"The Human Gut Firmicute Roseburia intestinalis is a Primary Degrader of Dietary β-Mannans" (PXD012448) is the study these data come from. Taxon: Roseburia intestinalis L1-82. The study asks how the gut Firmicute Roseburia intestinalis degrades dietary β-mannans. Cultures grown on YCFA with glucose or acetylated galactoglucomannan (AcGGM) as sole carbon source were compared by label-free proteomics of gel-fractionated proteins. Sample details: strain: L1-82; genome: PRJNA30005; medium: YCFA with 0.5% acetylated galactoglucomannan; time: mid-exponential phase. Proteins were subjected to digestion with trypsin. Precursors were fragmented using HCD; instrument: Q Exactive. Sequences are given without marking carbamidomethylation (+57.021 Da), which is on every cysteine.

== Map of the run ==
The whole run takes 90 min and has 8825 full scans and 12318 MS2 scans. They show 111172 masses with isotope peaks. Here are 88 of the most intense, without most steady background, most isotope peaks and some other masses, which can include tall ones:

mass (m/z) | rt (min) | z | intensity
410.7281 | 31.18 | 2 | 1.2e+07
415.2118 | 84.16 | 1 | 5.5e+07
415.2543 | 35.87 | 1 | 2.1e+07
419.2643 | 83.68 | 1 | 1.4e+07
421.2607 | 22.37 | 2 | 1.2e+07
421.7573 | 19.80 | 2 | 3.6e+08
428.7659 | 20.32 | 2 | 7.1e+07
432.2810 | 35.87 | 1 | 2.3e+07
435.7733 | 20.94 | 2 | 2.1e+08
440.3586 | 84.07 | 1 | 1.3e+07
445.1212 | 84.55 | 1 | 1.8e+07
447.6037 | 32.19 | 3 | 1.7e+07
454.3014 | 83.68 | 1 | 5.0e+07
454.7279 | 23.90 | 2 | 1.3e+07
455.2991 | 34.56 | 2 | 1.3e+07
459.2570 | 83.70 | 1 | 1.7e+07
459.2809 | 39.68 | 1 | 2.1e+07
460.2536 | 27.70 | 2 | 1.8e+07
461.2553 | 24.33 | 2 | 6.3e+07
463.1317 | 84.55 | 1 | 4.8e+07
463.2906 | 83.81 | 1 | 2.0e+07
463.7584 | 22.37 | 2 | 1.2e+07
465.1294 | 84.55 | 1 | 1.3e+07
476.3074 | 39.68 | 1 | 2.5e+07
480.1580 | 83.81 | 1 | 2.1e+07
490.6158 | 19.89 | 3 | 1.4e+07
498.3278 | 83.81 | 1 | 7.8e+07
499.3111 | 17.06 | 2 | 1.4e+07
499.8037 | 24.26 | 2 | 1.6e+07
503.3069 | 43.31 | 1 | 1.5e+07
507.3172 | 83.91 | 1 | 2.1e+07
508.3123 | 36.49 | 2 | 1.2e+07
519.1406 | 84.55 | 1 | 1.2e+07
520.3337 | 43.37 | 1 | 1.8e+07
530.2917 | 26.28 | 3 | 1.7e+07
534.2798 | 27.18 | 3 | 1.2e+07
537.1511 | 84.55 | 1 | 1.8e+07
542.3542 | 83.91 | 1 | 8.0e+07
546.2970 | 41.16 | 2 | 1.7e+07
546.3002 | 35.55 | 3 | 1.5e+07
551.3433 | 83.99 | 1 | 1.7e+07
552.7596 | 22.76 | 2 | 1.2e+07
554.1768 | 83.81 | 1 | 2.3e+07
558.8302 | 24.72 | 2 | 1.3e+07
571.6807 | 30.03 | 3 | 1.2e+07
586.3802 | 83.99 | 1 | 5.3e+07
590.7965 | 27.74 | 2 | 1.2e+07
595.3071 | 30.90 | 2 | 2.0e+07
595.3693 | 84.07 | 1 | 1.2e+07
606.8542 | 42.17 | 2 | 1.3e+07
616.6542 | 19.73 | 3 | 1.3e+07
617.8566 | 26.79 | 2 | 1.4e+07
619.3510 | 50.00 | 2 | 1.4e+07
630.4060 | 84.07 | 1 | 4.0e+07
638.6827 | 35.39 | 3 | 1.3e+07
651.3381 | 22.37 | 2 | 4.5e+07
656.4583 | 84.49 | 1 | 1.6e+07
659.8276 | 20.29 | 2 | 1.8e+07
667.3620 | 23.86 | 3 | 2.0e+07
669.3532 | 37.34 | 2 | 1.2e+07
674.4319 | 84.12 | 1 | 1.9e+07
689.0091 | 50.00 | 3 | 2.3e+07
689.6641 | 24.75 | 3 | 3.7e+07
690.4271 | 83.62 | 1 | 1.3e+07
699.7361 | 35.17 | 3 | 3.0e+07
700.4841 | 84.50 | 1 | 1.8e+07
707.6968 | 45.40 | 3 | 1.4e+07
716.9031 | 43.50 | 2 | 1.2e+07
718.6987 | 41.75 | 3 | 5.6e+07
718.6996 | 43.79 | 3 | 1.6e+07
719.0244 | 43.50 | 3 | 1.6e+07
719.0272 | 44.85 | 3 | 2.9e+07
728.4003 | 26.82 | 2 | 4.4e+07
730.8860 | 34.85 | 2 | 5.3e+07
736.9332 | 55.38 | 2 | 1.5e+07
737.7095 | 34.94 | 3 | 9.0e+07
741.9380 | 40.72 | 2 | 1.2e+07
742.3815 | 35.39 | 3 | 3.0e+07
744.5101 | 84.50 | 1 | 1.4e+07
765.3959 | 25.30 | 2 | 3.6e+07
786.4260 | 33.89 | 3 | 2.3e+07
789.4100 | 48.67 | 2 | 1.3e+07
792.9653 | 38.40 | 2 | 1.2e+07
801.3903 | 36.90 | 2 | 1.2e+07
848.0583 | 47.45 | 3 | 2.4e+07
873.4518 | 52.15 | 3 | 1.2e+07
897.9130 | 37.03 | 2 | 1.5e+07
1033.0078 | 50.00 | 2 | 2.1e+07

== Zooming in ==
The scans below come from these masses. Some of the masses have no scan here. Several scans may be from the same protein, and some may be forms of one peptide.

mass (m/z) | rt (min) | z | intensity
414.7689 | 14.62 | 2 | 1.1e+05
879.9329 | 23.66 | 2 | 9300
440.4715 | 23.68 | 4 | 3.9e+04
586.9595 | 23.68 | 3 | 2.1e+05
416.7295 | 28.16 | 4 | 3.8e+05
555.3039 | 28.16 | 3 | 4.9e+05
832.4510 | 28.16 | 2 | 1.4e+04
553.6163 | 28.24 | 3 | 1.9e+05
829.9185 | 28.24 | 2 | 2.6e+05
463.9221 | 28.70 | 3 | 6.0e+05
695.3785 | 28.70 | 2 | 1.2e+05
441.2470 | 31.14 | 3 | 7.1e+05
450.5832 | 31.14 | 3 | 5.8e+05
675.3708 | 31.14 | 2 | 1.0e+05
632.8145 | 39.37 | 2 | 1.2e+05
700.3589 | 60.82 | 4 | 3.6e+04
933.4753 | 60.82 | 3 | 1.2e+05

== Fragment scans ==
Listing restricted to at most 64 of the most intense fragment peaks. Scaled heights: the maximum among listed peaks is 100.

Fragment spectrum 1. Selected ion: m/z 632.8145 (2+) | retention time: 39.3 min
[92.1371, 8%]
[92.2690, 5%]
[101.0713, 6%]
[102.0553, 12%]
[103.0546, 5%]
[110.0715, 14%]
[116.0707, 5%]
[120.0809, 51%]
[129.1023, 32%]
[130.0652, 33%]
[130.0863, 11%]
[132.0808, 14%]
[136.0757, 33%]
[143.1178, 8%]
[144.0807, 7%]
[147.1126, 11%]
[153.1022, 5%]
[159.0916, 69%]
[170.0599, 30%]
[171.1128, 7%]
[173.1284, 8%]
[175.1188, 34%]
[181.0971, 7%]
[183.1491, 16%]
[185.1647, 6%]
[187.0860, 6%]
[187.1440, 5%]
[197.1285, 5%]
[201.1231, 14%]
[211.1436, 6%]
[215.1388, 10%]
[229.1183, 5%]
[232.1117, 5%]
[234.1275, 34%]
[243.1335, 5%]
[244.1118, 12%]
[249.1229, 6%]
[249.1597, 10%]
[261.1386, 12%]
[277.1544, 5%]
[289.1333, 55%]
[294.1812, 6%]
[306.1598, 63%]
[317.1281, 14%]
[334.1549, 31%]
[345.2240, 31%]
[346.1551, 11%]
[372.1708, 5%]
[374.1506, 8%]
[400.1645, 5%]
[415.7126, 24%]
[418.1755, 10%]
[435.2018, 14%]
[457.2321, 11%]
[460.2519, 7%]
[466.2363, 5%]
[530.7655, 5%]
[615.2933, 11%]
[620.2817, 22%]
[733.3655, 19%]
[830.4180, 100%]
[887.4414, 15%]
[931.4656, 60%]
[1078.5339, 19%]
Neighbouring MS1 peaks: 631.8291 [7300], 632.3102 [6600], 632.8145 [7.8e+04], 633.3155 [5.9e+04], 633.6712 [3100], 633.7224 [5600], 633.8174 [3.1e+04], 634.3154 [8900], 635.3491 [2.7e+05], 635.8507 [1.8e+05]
Matched peaks: 175.1188 is y1 | 345.2240 is y3 | 460.2519 is y4 | 620.2817 is y5 | 733.3655 is y6 | 830.4180 is y7 | 415.7126 is y7^2 | 931.4656 is y8 | 466.2363 is y8^2 | 1078.5339 is y9 | 334.1549 is b2 | 435.2018 is b3 | 457.2321 is y8-18^2 | 530.7655 is y9-18^2 | 306.1598 is a2 | 143.1178 is int(AV-28) | 171.1128 is int(AV) | 183.1491 is int(PL-28) | 211.1436 is int(PL) | 249.1229 is int(FT) | 120.0809 is Imm-F | 159.0916 is Imm-W
Candidates:
- WFTPLCDAVR (prob. 99%)
From: Argininosuccinate synthase (argG, C7GEI5)

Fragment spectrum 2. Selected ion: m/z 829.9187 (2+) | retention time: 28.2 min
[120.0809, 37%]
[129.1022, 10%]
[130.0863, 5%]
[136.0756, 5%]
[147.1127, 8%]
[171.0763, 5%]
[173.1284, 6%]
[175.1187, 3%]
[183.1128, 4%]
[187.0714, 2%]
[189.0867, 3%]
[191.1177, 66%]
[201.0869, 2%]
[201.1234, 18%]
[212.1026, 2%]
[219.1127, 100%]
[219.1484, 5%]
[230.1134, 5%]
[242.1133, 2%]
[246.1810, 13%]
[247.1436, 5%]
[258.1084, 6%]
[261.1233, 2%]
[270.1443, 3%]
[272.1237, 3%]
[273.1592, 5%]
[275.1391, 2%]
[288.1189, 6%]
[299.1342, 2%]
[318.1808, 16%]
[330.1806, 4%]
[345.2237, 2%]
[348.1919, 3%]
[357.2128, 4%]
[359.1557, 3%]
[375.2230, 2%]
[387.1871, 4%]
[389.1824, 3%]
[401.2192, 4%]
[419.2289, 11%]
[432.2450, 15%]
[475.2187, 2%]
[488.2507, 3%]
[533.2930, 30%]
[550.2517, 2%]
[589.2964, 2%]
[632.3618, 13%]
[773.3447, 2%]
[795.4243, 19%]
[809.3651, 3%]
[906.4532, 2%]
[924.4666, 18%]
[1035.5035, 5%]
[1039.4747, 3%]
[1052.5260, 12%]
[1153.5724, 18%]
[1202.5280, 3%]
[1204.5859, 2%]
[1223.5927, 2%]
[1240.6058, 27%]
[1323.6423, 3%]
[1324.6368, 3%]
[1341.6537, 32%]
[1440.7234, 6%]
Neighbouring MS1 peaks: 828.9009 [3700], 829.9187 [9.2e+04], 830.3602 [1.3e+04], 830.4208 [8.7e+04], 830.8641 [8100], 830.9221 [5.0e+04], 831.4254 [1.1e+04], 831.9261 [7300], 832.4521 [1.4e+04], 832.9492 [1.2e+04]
Matched peaks: 147.1127 is y1 | 246.1810 is y2 | 375.2230 is y3 | 432.2450 is y4 | 533.2930 is y5 | 632.3618 is y6 | 795.4243 is y7 | 924.4666 is y8 | 1052.5260 is y9 | 1153.5724 is y10 | 1240.6058 is y11 | 1341.6537 is y12 | 1440.7234 is y13 | 219.1127 is b2 | 318.1808 is b3 | 419.2289 is b4 | 129.1022 is y1-18 | 130.0863 is y1-17 | 357.2128 is y3-18 | 906.4532 is y8-18 | 1035.5035 is y9-17 | 1323.6423 is y12-18 | 1324.6368 is y12-17 | 401.2192 is b4-18 | 488.2507 is b5-18 | 589.2964 is b6-18 | 191.1177 is a2 | 171.0763 is int(TS-18) | 173.1284 is int(VT-28) | 183.1128 is int(VT-18) | 187.0714 is int(GE) | 189.0867 is int(TS) | 201.1234 is int(VT) | 212.1026 is int(TQ-18) | 219.1484 is int(FV-28) | 230.1134 is int(TQ) | 247.1436 is int(FV) | 258.1084 is int(QE) | 288.1189 is int(TGE) | 330.1806 is int(FVT-18) | 348.1919 is int(FVT) | 359.1557 is int(TQE) | 387.1871 is int(VTGE) | 120.0809 is Imm-F | 136.0756 is Imm-Y
Candidates:
- AFVTSTQEYVTGEVK (prob. 99%)
From: Argininosuccinate synthase (argG, C7GEI5)

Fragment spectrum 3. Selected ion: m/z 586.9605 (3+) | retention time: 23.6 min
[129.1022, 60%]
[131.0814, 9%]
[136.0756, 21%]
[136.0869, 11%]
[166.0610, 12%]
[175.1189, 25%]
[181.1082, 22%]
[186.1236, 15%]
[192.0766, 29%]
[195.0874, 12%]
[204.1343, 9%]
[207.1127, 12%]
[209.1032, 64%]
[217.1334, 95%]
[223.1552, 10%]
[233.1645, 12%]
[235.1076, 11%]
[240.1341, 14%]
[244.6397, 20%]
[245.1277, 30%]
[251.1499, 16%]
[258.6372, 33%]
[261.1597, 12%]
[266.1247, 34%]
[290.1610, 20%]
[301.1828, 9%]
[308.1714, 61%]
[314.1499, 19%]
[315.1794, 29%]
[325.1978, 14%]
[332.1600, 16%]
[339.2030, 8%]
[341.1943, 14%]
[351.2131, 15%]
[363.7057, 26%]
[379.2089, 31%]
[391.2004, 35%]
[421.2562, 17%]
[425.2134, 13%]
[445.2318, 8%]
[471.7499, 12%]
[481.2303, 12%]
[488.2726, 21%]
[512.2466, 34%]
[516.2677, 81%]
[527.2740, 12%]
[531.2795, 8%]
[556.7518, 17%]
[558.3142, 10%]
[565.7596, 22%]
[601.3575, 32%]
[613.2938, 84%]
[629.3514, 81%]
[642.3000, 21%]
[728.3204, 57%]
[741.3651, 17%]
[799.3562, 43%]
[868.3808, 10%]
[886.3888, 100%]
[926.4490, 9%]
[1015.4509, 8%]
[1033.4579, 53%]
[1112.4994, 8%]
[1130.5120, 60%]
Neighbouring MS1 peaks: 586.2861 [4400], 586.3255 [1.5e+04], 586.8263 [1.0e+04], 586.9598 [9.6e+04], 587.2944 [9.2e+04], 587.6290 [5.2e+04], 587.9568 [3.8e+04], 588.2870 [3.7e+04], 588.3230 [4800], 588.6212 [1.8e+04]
Matched peaks: 175.1189 is y1 | 425.2134 is y3 | 512.2466 is y4 | 613.2938 is y5 | 728.3204 is y6 | 799.3562 is y7 | 886.3888 is y8 | 1033.4579 is y9 | 1130.5120 is y10 | 565.7596 is y10^2 | 209.1032 is b2 | 266.1247 is b3 | 379.2089 is b4 | 516.2677 is b5 | 258.6372 is b5^2 | 629.3514 is b6 | 315.1794 is b6^2 | 363.7057 is b7^2 | 245.1277 is y2-17 | 868.3808 is y8-18 | 1015.4509 is y9-18 | 1112.4994 is y10-18 | 556.7518 is y10-18^2 | 471.7499 is b9-18^2 | 181.1082 is a2 | 351.2131 is a4 | 488.2726 is a5 | 601.3575 is a6 | 195.0874 is int(HG) | 207.1127 is int(FS-28) | 223.1552 is int(IH-28) | 235.1076 is int(FS) | 251.1499 is int(IH) | 308.1714 is int(HGI) | 314.1499 is int(PFS-18) | 332.1600 is int(PFS) | 421.2562 is int(GIHL) | 445.2318 is int(HGIH) | 136.0756 is Imm-Y
Candidates:
- AHGIHLPFSADTSYSR (prob. 99%)
From: Argininosuccinate synthase (argG, C7GEI5)

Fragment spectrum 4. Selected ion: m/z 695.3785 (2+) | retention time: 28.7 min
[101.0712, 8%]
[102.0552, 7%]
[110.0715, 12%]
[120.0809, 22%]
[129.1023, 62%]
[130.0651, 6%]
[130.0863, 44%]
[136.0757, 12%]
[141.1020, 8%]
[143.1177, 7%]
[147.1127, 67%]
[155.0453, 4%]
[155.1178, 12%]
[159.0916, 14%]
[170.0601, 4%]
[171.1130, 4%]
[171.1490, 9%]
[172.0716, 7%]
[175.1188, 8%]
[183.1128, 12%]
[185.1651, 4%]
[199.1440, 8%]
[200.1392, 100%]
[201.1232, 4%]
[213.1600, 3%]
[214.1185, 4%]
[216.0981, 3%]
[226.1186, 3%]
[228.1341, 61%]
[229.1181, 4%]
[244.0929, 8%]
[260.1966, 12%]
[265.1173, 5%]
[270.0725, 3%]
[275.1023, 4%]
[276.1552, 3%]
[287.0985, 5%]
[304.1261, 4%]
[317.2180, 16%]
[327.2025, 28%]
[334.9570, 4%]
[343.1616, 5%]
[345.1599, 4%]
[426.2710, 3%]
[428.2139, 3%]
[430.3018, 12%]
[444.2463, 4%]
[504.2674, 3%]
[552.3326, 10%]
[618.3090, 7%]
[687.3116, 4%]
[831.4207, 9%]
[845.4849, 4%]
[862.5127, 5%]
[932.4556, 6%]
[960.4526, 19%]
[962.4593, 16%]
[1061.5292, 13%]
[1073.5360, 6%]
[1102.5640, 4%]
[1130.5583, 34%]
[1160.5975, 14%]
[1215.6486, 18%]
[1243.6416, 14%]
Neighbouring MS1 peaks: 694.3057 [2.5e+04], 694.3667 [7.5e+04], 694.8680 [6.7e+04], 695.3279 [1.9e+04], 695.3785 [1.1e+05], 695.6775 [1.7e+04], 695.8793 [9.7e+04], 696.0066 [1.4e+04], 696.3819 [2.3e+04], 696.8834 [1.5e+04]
Matched peaks: 147.1127 is y1 | 260.1966 is y2 | 317.2180 is y3 | 430.3018 is y4 | 862.5127 is y7 | 552.3326 is y9^2 | 172.0716 is b2 | 287.0985 is b3 | 960.4526 is b8 | 1073.5360 is b9 | 1130.5583 is b10 | 1243.6416 is b11 | 129.1023 is y1-18 | 130.0863 is y1-17 | 845.4849 is y7-17 | 155.0453 is b2-17 | 270.0725 is b3-17 | 932.4556 is a8 | 1102.5640 is a10 | 1215.6486 is a11 | 101.0712 is Imm-Q | 102.0552 is Imm-E | 120.0809 is Imm-F
Candidates:
- GNDQIRFELGIK (prob. 99%)
From: Argininosuccinate synthase (argG, C7GEI5)

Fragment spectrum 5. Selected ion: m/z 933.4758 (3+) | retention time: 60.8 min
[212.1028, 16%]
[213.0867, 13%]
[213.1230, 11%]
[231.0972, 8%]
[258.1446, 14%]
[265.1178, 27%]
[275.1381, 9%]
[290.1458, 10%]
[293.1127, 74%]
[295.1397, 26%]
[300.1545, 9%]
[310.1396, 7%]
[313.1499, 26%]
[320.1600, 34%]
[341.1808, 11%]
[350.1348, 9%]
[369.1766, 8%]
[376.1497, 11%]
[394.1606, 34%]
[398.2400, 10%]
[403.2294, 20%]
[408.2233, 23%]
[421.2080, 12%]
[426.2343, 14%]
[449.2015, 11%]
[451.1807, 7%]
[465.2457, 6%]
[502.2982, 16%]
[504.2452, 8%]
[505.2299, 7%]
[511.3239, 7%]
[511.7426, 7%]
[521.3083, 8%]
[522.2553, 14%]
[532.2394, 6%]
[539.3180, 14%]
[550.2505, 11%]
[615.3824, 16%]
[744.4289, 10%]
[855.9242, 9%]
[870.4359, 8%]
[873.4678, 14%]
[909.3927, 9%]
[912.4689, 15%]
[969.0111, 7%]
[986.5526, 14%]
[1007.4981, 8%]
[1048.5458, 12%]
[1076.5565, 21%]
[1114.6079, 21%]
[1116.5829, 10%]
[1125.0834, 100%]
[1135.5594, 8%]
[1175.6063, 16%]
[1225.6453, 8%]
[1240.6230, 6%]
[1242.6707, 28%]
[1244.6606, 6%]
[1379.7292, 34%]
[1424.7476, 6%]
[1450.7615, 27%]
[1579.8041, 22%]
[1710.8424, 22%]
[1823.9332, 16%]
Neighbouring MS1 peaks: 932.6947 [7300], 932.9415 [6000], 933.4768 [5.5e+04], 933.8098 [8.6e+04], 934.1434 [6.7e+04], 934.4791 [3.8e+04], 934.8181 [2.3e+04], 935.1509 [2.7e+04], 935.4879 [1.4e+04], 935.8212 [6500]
Matched peaks: 290.1458 is y2 | 403.2294 is y3 | 502.2982 is y4 | 615.3824 is y5 | 744.4289 is y6 | 873.4678 is y7 | 986.5526 is y8 | 1114.6079 is y9 | 1242.6707 is y10 | 1379.7292 is y11 | 1450.7615 is y12 | 1579.8041 is y13 | 1710.8424 is y14 | 855.9242 is y14^2 | 1823.9332 is y15 | 912.4689 is y15^2 | 969.0111 is y16^2 | 1076.5565 is y19^2 | 1125.0834 is y20^2 | 1175.6063 is y21^2 | 320.1600 is b3 | 449.2015 is b4 | 550.2505 is b5 | 1225.6453 is y10-17 | 532.2394 is b5-18 | 421.2080 is a4 | 522.2553 is a5 | 212.1028 is int(PGG) | 213.0867 is int(ET-18) | 231.0972 is int(ET) | 265.1178 is int(YE-28) | 293.1127 is int(YE) | 313.1499 is int(TPGG) | 376.1497 is int(YET-18) | 394.1606 is int(YET) | 426.2343 is int(PGGTI) | 539.3180 is int(PGGTIL)
Candidates:
- GVYETPGGTILMEAHQQLEELVLDR (prob. 99%)
From: Argininosuccinate synthase (argG, C7GEI5)

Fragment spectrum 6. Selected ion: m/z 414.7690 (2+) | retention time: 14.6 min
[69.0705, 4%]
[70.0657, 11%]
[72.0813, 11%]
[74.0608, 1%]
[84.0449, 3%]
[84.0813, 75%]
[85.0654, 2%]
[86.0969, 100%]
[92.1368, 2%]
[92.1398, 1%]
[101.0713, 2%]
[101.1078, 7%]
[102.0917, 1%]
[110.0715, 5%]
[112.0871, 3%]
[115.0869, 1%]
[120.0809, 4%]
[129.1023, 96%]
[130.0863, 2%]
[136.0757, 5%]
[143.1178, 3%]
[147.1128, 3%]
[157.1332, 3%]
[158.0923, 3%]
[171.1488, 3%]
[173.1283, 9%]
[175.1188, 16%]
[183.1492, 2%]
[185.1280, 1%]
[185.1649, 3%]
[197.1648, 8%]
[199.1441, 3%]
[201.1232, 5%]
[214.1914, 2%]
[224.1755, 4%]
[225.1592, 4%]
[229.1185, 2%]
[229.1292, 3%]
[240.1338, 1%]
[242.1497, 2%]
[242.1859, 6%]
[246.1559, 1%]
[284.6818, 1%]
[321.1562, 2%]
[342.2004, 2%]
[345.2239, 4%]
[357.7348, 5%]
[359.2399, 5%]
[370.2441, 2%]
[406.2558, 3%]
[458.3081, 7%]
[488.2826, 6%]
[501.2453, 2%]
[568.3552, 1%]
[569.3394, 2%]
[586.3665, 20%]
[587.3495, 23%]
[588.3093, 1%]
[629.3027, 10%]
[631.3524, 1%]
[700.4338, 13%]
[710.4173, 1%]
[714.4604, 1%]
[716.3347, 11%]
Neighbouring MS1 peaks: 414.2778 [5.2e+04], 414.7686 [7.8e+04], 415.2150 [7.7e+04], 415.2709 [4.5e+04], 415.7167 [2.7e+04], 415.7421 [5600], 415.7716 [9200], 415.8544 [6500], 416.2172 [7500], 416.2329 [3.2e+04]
Matched peaks: 175.1188 is y1 | 246.1559 is y2 | 359.2399 is y3 | 488.2826 is y4 | 587.3495 is y5 | 700.4338 is y6 | 242.1859 is b2 | 158.0923 is y1-17 | 229.1292 is y2-17 | 569.3394 is y5-18 | 224.1755 is b2-18 | 225.1592 is b2-17 | 101.1078 is a1 | 214.1914 is a2 | 406.2558 is precursor-17^2 | 342.2004 is int(LVE) | 72.0813 is Imm-V | 84.0449 is Imm-E-18 | 84.0813 is Imm-K-17 | 86.0969 is Imm-L/I | 112.0871 is Imm-R-17
Candidates:
- KLVEIAR (prob. 99%)
From: Argininosuccinate synthase (argG, C7GEI5)

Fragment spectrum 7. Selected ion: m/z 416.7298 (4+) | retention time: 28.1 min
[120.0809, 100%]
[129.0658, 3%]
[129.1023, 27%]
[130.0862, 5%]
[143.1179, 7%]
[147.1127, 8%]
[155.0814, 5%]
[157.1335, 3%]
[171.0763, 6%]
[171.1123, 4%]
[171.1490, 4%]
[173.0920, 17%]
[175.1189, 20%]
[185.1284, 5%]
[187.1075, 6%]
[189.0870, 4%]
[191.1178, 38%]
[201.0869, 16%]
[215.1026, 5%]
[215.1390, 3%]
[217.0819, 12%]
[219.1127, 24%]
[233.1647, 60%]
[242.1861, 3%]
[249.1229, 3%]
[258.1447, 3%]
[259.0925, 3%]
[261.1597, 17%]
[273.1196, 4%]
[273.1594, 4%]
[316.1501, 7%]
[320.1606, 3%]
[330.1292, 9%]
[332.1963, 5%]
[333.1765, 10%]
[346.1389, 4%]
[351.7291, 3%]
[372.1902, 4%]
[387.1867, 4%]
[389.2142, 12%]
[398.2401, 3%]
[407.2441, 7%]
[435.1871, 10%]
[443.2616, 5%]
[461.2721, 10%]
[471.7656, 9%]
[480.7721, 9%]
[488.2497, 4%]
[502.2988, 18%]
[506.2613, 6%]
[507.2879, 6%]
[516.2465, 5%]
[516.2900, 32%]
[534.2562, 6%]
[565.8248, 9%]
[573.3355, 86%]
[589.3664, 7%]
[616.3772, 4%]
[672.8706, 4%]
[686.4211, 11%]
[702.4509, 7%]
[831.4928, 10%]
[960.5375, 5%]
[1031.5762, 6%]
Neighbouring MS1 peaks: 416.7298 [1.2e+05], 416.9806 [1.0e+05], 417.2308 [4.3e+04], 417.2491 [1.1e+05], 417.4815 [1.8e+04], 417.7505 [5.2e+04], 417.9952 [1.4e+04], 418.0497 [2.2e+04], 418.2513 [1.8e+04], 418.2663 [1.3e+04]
Matched peaks: 147.1127 is y1 | 333.1765 is y3 | 461.2721 is y4 | 589.3664 is y5 | 702.4509 is y6 | 351.7291 is y6^2 | 831.4928 is y7 | 960.5375 is y8 | 480.7721 is y8^2 | 1031.5762 is y9 | 516.2900 is y9^2 | 565.8248 is y10^2 | 672.8706 is y12^2 | 219.1127 is b2 | 320.1606 is b3 | 435.1871 is b4 | 534.2562 is b5 | 129.1023 is y1-18 | 130.0862 is y1-17 | 258.1447 is y2-18 | 316.1501 is y3-17 | 443.2616 is y4-18 | 407.2441 is y7-18^2 | 471.7656 is y8-18^2 | 507.2879 is y9-18^2 | 516.2465 is b5-18 | 191.1178 is a2 | 506.2613 is a5 | 143.1179 is int(VA-28) | 171.1123 is int(VA) | 173.0920 is int(AE-28) | 187.1075 is int(DV-28) | 189.0870 is int(TD-28) | 201.0869 is int(AE) | 215.1026 is int(DV) | 217.0819 is int(TD) | 242.1861 is int(LK) | 249.1229 is int(FT) | 259.0925 is int(EE) | 330.1292 is int(AEE) | 120.0809 is Imm-F
Candidates:
- AFTDVVAEELKKGEK (prob. 99%)
From: DNA-binding protein HU (hup, C7G8F4)

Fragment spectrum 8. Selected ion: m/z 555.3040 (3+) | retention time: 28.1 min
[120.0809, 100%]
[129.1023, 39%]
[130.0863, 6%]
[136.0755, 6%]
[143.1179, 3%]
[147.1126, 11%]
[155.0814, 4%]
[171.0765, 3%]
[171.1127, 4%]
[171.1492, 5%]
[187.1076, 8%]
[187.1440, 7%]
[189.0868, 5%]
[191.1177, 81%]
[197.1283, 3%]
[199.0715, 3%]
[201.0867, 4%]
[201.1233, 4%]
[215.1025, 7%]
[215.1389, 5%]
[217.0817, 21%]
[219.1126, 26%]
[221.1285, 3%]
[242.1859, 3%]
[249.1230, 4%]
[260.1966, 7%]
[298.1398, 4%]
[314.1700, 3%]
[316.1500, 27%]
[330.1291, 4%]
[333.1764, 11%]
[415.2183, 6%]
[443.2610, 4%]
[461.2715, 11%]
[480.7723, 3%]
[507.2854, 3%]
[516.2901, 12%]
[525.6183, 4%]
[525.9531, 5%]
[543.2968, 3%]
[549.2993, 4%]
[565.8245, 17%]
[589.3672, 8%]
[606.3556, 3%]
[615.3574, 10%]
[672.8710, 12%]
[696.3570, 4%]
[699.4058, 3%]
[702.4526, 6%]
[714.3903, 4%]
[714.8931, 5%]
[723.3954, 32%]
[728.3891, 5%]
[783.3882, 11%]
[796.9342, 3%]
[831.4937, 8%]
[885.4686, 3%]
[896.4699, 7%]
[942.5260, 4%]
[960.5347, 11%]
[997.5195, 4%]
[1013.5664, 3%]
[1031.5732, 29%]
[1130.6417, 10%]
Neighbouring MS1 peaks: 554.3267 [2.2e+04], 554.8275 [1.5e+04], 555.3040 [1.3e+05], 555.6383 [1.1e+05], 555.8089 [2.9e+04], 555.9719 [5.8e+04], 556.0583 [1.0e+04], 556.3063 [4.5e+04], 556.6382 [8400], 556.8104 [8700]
The same neutral mass as scan 7, in a different charge state and at about the same time. Shared peaks include scan 7's y6, y7, y8, y8^2, y9, y9^2, y10^2 and y12^2.
Matched peaks: 147.1126 is y1 | 333.1764 is y3 | 461.2715 is y4 | 589.3672 is y5 | 702.4526 is y6 | 831.4937 is y7 | 960.5347 is y8 | 480.7723 is y8^2 | 1031.5732 is y9 | 516.2901 is y9^2 | 1130.6417 is y10 | 565.8245 is y10^2 | 615.3574 is y11^2 | 672.8710 is y12^2 | 723.3954 is y13^2 | 796.9342 is y14^2 | 219.1126 is b2 | 129.1023 is y1-18 | 130.0863 is y1-17 | 316.1500 is y3-17 | 443.2610 is y4-18 | 942.5260 is y8-18 | 1013.5664 is y9-18 | 507.2854 is y9-18^2 | 606.3556 is y11-18^2 | 714.3903 is y13-18^2 | 191.1177 is a2 | 549.2993 is precursor-18^3 | 143.1179 is int(VA-28) | 171.1127 is int(VA) | 187.1076 is int(DV-28) | 189.0868 is int(TD-28) | 199.0715 is int(TD-18) | 201.0867 is int(AE) | 215.1025 is int(DV) | 217.0817 is int(TD) | 221.1285 is int(FT-28) | 242.1859 is int(LK) | 249.1230 is int(FT) | 314.1700 is int(DVV) | 330.1291 is int(AEE) | 415.2183 is int(TDVV) | 120.0809 is Imm-F | 714.8931 is y13-18^2 M+1
Candidates:
- AFTDVVAEELKKGEK (prob. 99%)
From: DNA-binding protein HU (hup, C7G8F4)

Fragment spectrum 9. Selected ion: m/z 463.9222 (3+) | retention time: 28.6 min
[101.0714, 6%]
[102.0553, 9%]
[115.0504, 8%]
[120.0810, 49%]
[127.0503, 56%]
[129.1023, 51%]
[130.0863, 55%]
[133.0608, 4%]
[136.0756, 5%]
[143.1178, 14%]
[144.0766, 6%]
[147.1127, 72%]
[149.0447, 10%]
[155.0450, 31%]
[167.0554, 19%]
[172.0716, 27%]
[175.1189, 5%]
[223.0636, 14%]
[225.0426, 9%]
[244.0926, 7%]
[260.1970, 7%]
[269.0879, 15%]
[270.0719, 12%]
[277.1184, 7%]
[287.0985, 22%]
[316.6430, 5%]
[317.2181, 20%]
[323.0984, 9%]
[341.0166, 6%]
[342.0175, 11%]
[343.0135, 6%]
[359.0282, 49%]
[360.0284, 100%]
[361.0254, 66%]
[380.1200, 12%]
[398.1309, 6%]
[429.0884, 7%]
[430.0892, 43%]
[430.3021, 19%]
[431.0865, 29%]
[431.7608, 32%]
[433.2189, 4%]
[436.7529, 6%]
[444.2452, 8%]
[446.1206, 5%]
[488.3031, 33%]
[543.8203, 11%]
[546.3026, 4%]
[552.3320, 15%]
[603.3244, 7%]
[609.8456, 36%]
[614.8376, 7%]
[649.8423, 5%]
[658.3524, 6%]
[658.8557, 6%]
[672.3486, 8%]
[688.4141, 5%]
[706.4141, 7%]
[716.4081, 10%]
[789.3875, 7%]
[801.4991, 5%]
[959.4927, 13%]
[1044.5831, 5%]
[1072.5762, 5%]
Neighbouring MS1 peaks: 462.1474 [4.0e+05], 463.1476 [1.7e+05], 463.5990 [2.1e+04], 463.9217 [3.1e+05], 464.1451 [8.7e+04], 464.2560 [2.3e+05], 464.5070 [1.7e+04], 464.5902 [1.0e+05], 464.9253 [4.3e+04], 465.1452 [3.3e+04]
Same neutral mass as scan 4, at another charge and at about the same time. The peaks in common include scan 4's b2, b3, y1, y2, y3, y4 and y9^2.
Matched peaks: 147.1127 is y1 | 260.1970 is y2 | 317.2181 is y3 | 430.3021 is y4 | 706.4141 is y6 | 431.7608 is y7^2 | 488.3031 is y8^2 | 552.3320 is y9^2 | 609.8456 is y10^2 | 172.0716 is b2 | 287.0985 is b3 | 129.1023 is y1-18 | 130.0863 is y1-17 | 543.8203 is y9-17^2 | 658.3524 is y11-17^2 | 155.0450 is b2-17 | 269.0879 is b3-18 | 270.0719 is b3-17 | 398.1309 is b4-17 | 144.0766 is a2 | 244.0926 is int(DQ) | 277.1184 is int(FE) | 433.2189 is int(RFE) | 546.3026 is int(IRFE) | 101.0714 is Imm-Q | 102.0553 is Imm-E | 120.0810 is Imm-F | 658.8557 is y11-17^2 M+1
Candidates:
- GNDQIRFELGIK (prob. 99%)
From: Argininosuccinate synthase (argG, C7GEI5)

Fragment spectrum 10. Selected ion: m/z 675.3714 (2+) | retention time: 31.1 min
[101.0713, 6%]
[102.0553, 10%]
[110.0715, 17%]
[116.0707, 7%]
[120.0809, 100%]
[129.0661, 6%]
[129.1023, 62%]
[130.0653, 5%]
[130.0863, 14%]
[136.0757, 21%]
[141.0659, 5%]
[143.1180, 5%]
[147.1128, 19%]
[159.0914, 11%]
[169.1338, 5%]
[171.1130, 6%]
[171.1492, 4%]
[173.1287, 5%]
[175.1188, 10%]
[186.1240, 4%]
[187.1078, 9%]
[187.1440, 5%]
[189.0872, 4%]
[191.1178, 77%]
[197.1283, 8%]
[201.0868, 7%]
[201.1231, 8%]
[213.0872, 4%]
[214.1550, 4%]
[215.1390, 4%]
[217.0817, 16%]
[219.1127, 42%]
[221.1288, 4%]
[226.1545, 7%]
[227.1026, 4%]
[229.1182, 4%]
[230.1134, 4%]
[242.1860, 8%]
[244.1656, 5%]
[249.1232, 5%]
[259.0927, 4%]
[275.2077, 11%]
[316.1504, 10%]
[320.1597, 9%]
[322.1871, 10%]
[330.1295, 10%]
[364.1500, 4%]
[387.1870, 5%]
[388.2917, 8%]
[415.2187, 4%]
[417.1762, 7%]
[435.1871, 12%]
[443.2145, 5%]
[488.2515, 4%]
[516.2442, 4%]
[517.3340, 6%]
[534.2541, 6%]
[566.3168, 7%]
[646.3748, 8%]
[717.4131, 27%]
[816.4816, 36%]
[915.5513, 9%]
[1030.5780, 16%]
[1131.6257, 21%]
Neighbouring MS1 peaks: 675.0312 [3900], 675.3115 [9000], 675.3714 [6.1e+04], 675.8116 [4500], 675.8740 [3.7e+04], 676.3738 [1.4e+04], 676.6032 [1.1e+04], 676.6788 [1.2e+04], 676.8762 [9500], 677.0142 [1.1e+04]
Relative to scan 7, this peptide measures about 314.16 Da lighter. Recurring here: scan 7's b2, b3, b4, b5 and y1. Shifted by that mass: that scan's y5 to 275.2077 (y2 here), y6 to 388.2917 (y3 here), y7 to 517.3340 (y4 here), y8 to 646.3748 (y5 here), y9 to 717.4131 (y6 here).
Matched peaks: 147.1128 is y1 | 275.2077 is y2 | 388.2917 is y3 | 517.3340 is y4 | 646.3748 is y5 | 717.4131 is y6 | 816.4816 is y7 | 915.5513 is y8 | 1030.5780 is y9 | 1131.6257 is y10 | 566.3168 is y10^2 | 219.1127 is b2 | 320.1597 is b3 | 435.1871 is b4 | 534.2541 is b5 | 129.1023 is y1-18 | 130.0863 is y1-17 | 417.1762 is b4-18 | 516.2442 is b5-18 | 191.1178 is a2 | 143.1180 is int(VA-28) | 171.1130 is int(VA) | 189.0872 is int(TD-28) | 201.0868 is int(AE) | 217.0817 is int(TD) | 221.1288 is int(FT-28) | 242.1860 is int(LK) | 249.1232 is int(FT) | 259.0927 is int(EE) | 316.1504 is int(TDV) | 330.1295 is int(AEE) | 364.1500 is int(FTD) | 415.2187 is int(TDVV) | 443.2145 is int(AEEL) | 102.0553 is Imm-E | 120.0809 is Imm-F
Candidates:
- AFTDVVAEELKK (prob. 99%)
From: DNA-binding protein HU (hup, C7G8F4)

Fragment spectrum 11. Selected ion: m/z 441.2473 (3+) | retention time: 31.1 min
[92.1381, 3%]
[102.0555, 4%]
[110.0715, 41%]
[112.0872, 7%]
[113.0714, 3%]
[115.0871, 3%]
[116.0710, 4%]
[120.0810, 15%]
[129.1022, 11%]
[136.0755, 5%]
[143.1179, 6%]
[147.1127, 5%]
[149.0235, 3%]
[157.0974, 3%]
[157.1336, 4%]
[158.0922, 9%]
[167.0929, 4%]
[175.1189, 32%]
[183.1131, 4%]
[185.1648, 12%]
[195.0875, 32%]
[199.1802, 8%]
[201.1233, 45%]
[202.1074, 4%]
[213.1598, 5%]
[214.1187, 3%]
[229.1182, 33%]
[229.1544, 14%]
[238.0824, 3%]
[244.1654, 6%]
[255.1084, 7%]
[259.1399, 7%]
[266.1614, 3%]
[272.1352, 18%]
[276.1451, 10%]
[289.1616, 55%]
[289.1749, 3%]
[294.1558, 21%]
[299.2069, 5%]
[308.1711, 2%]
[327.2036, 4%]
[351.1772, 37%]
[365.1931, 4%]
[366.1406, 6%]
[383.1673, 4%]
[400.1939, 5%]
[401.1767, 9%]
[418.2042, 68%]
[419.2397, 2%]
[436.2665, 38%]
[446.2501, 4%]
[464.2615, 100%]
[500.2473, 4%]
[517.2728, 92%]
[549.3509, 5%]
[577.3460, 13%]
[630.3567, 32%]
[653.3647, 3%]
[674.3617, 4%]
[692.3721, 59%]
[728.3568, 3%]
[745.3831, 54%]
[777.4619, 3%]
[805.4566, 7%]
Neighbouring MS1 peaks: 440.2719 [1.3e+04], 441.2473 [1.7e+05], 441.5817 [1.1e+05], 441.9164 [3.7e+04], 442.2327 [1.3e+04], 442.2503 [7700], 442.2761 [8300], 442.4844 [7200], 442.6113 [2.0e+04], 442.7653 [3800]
Matched peaks: 175.1189 is y1 | 289.1616 is y2 | 418.2042 is y3 | 517.2728 is y4 | 259.1399 is y4^2 | 630.3567 is y5 | 745.3831 is y6 | 195.0875 is b2 | 294.1558 is b3 | 351.1772 is b4 | 464.2615 is b5 | 577.3460 is b6 | 289.1749 is b6^2 | 692.3721 is b7 | 805.4566 is b8 | 158.0922 is y1-17 | 272.1352 is y2-17 | 400.1939 is y3-18 | 401.1767 is y3-17 | 500.2473 is y4-17 | 728.3568 is y6-17 | 276.1451 is b3-18 | 446.2501 is b5-18 | 674.3617 is b7-18 | 167.0929 is a2 | 266.1614 is a3 | 436.2665 is a5 | 549.3509 is a6 | 777.4619 is a8 | 129.1022 is int(GV-28) | 157.0974 is int(GV) | 185.1648 is int(IV-28) | 201.1233 is int(ID-28) | 213.1598 is int(IV) | 214.1187 is int(GVG) | 229.1182 is int(ID) | 327.2036 is int(GVGI) | 102.0555 is Imm-E | 110.0715 is Imm-H | 112.0872 is Imm-R-17
Candidates:
- HGVGIIDIVENR (prob. 99%)
From: Argininosuccinate synthase (argG, C7GEI5)

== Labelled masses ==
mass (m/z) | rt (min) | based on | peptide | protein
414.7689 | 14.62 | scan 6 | KLVEIAR | argG
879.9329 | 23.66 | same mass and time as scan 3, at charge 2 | AHGIHLPFSADTSYSR | argG
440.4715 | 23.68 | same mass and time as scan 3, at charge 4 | AHGIHLPFSADTSYSR | argG
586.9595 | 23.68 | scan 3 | AHGIHLPFSADTSYSR | argG
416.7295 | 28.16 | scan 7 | AFTDVVAEELKKGEK | hup
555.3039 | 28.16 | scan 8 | AFTDVVAEELKKGEK | hup
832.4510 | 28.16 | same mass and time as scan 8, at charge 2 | AFTDVVAEELKKGEK | hup
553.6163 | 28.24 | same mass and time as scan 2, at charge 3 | AFVTSTQEYVTGEVK | argG
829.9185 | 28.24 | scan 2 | AFVTSTQEYVTGEVK | argG
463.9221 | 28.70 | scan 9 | GNDQIRFELGIK | argG
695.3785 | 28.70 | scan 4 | GNDQIRFELGIK | argG
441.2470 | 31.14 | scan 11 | HGVGIIDIVENR | argG
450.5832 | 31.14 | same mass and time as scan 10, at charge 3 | AFTDVVAEELKK | hup
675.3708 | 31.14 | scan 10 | AFTDVVAEELKK | hup
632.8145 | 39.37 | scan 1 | WFTPLCDAVR | argG
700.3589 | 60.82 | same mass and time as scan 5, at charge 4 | GVYETPGGTILMEAHQQLEELVLDR | argG
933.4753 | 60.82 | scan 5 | GVYETPGGTILMEAHQQLEELVLDR | argG

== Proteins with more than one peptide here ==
- Scans 1, 2, 3, 4, 5, 6, 9 and 11: 7 peptides of Argininosuccinate synthase (argG, C7GEI5). These scans cover residues 100-106, 121-132, 163-178, 254-265, 273-297 and 319-343 of its 410 residues.
- Scans 7, 8 and 10: 2 peptides of DNA-binding protein HU (hup, C7G8F4). These scans cover residues 27-41 of its 91 residues.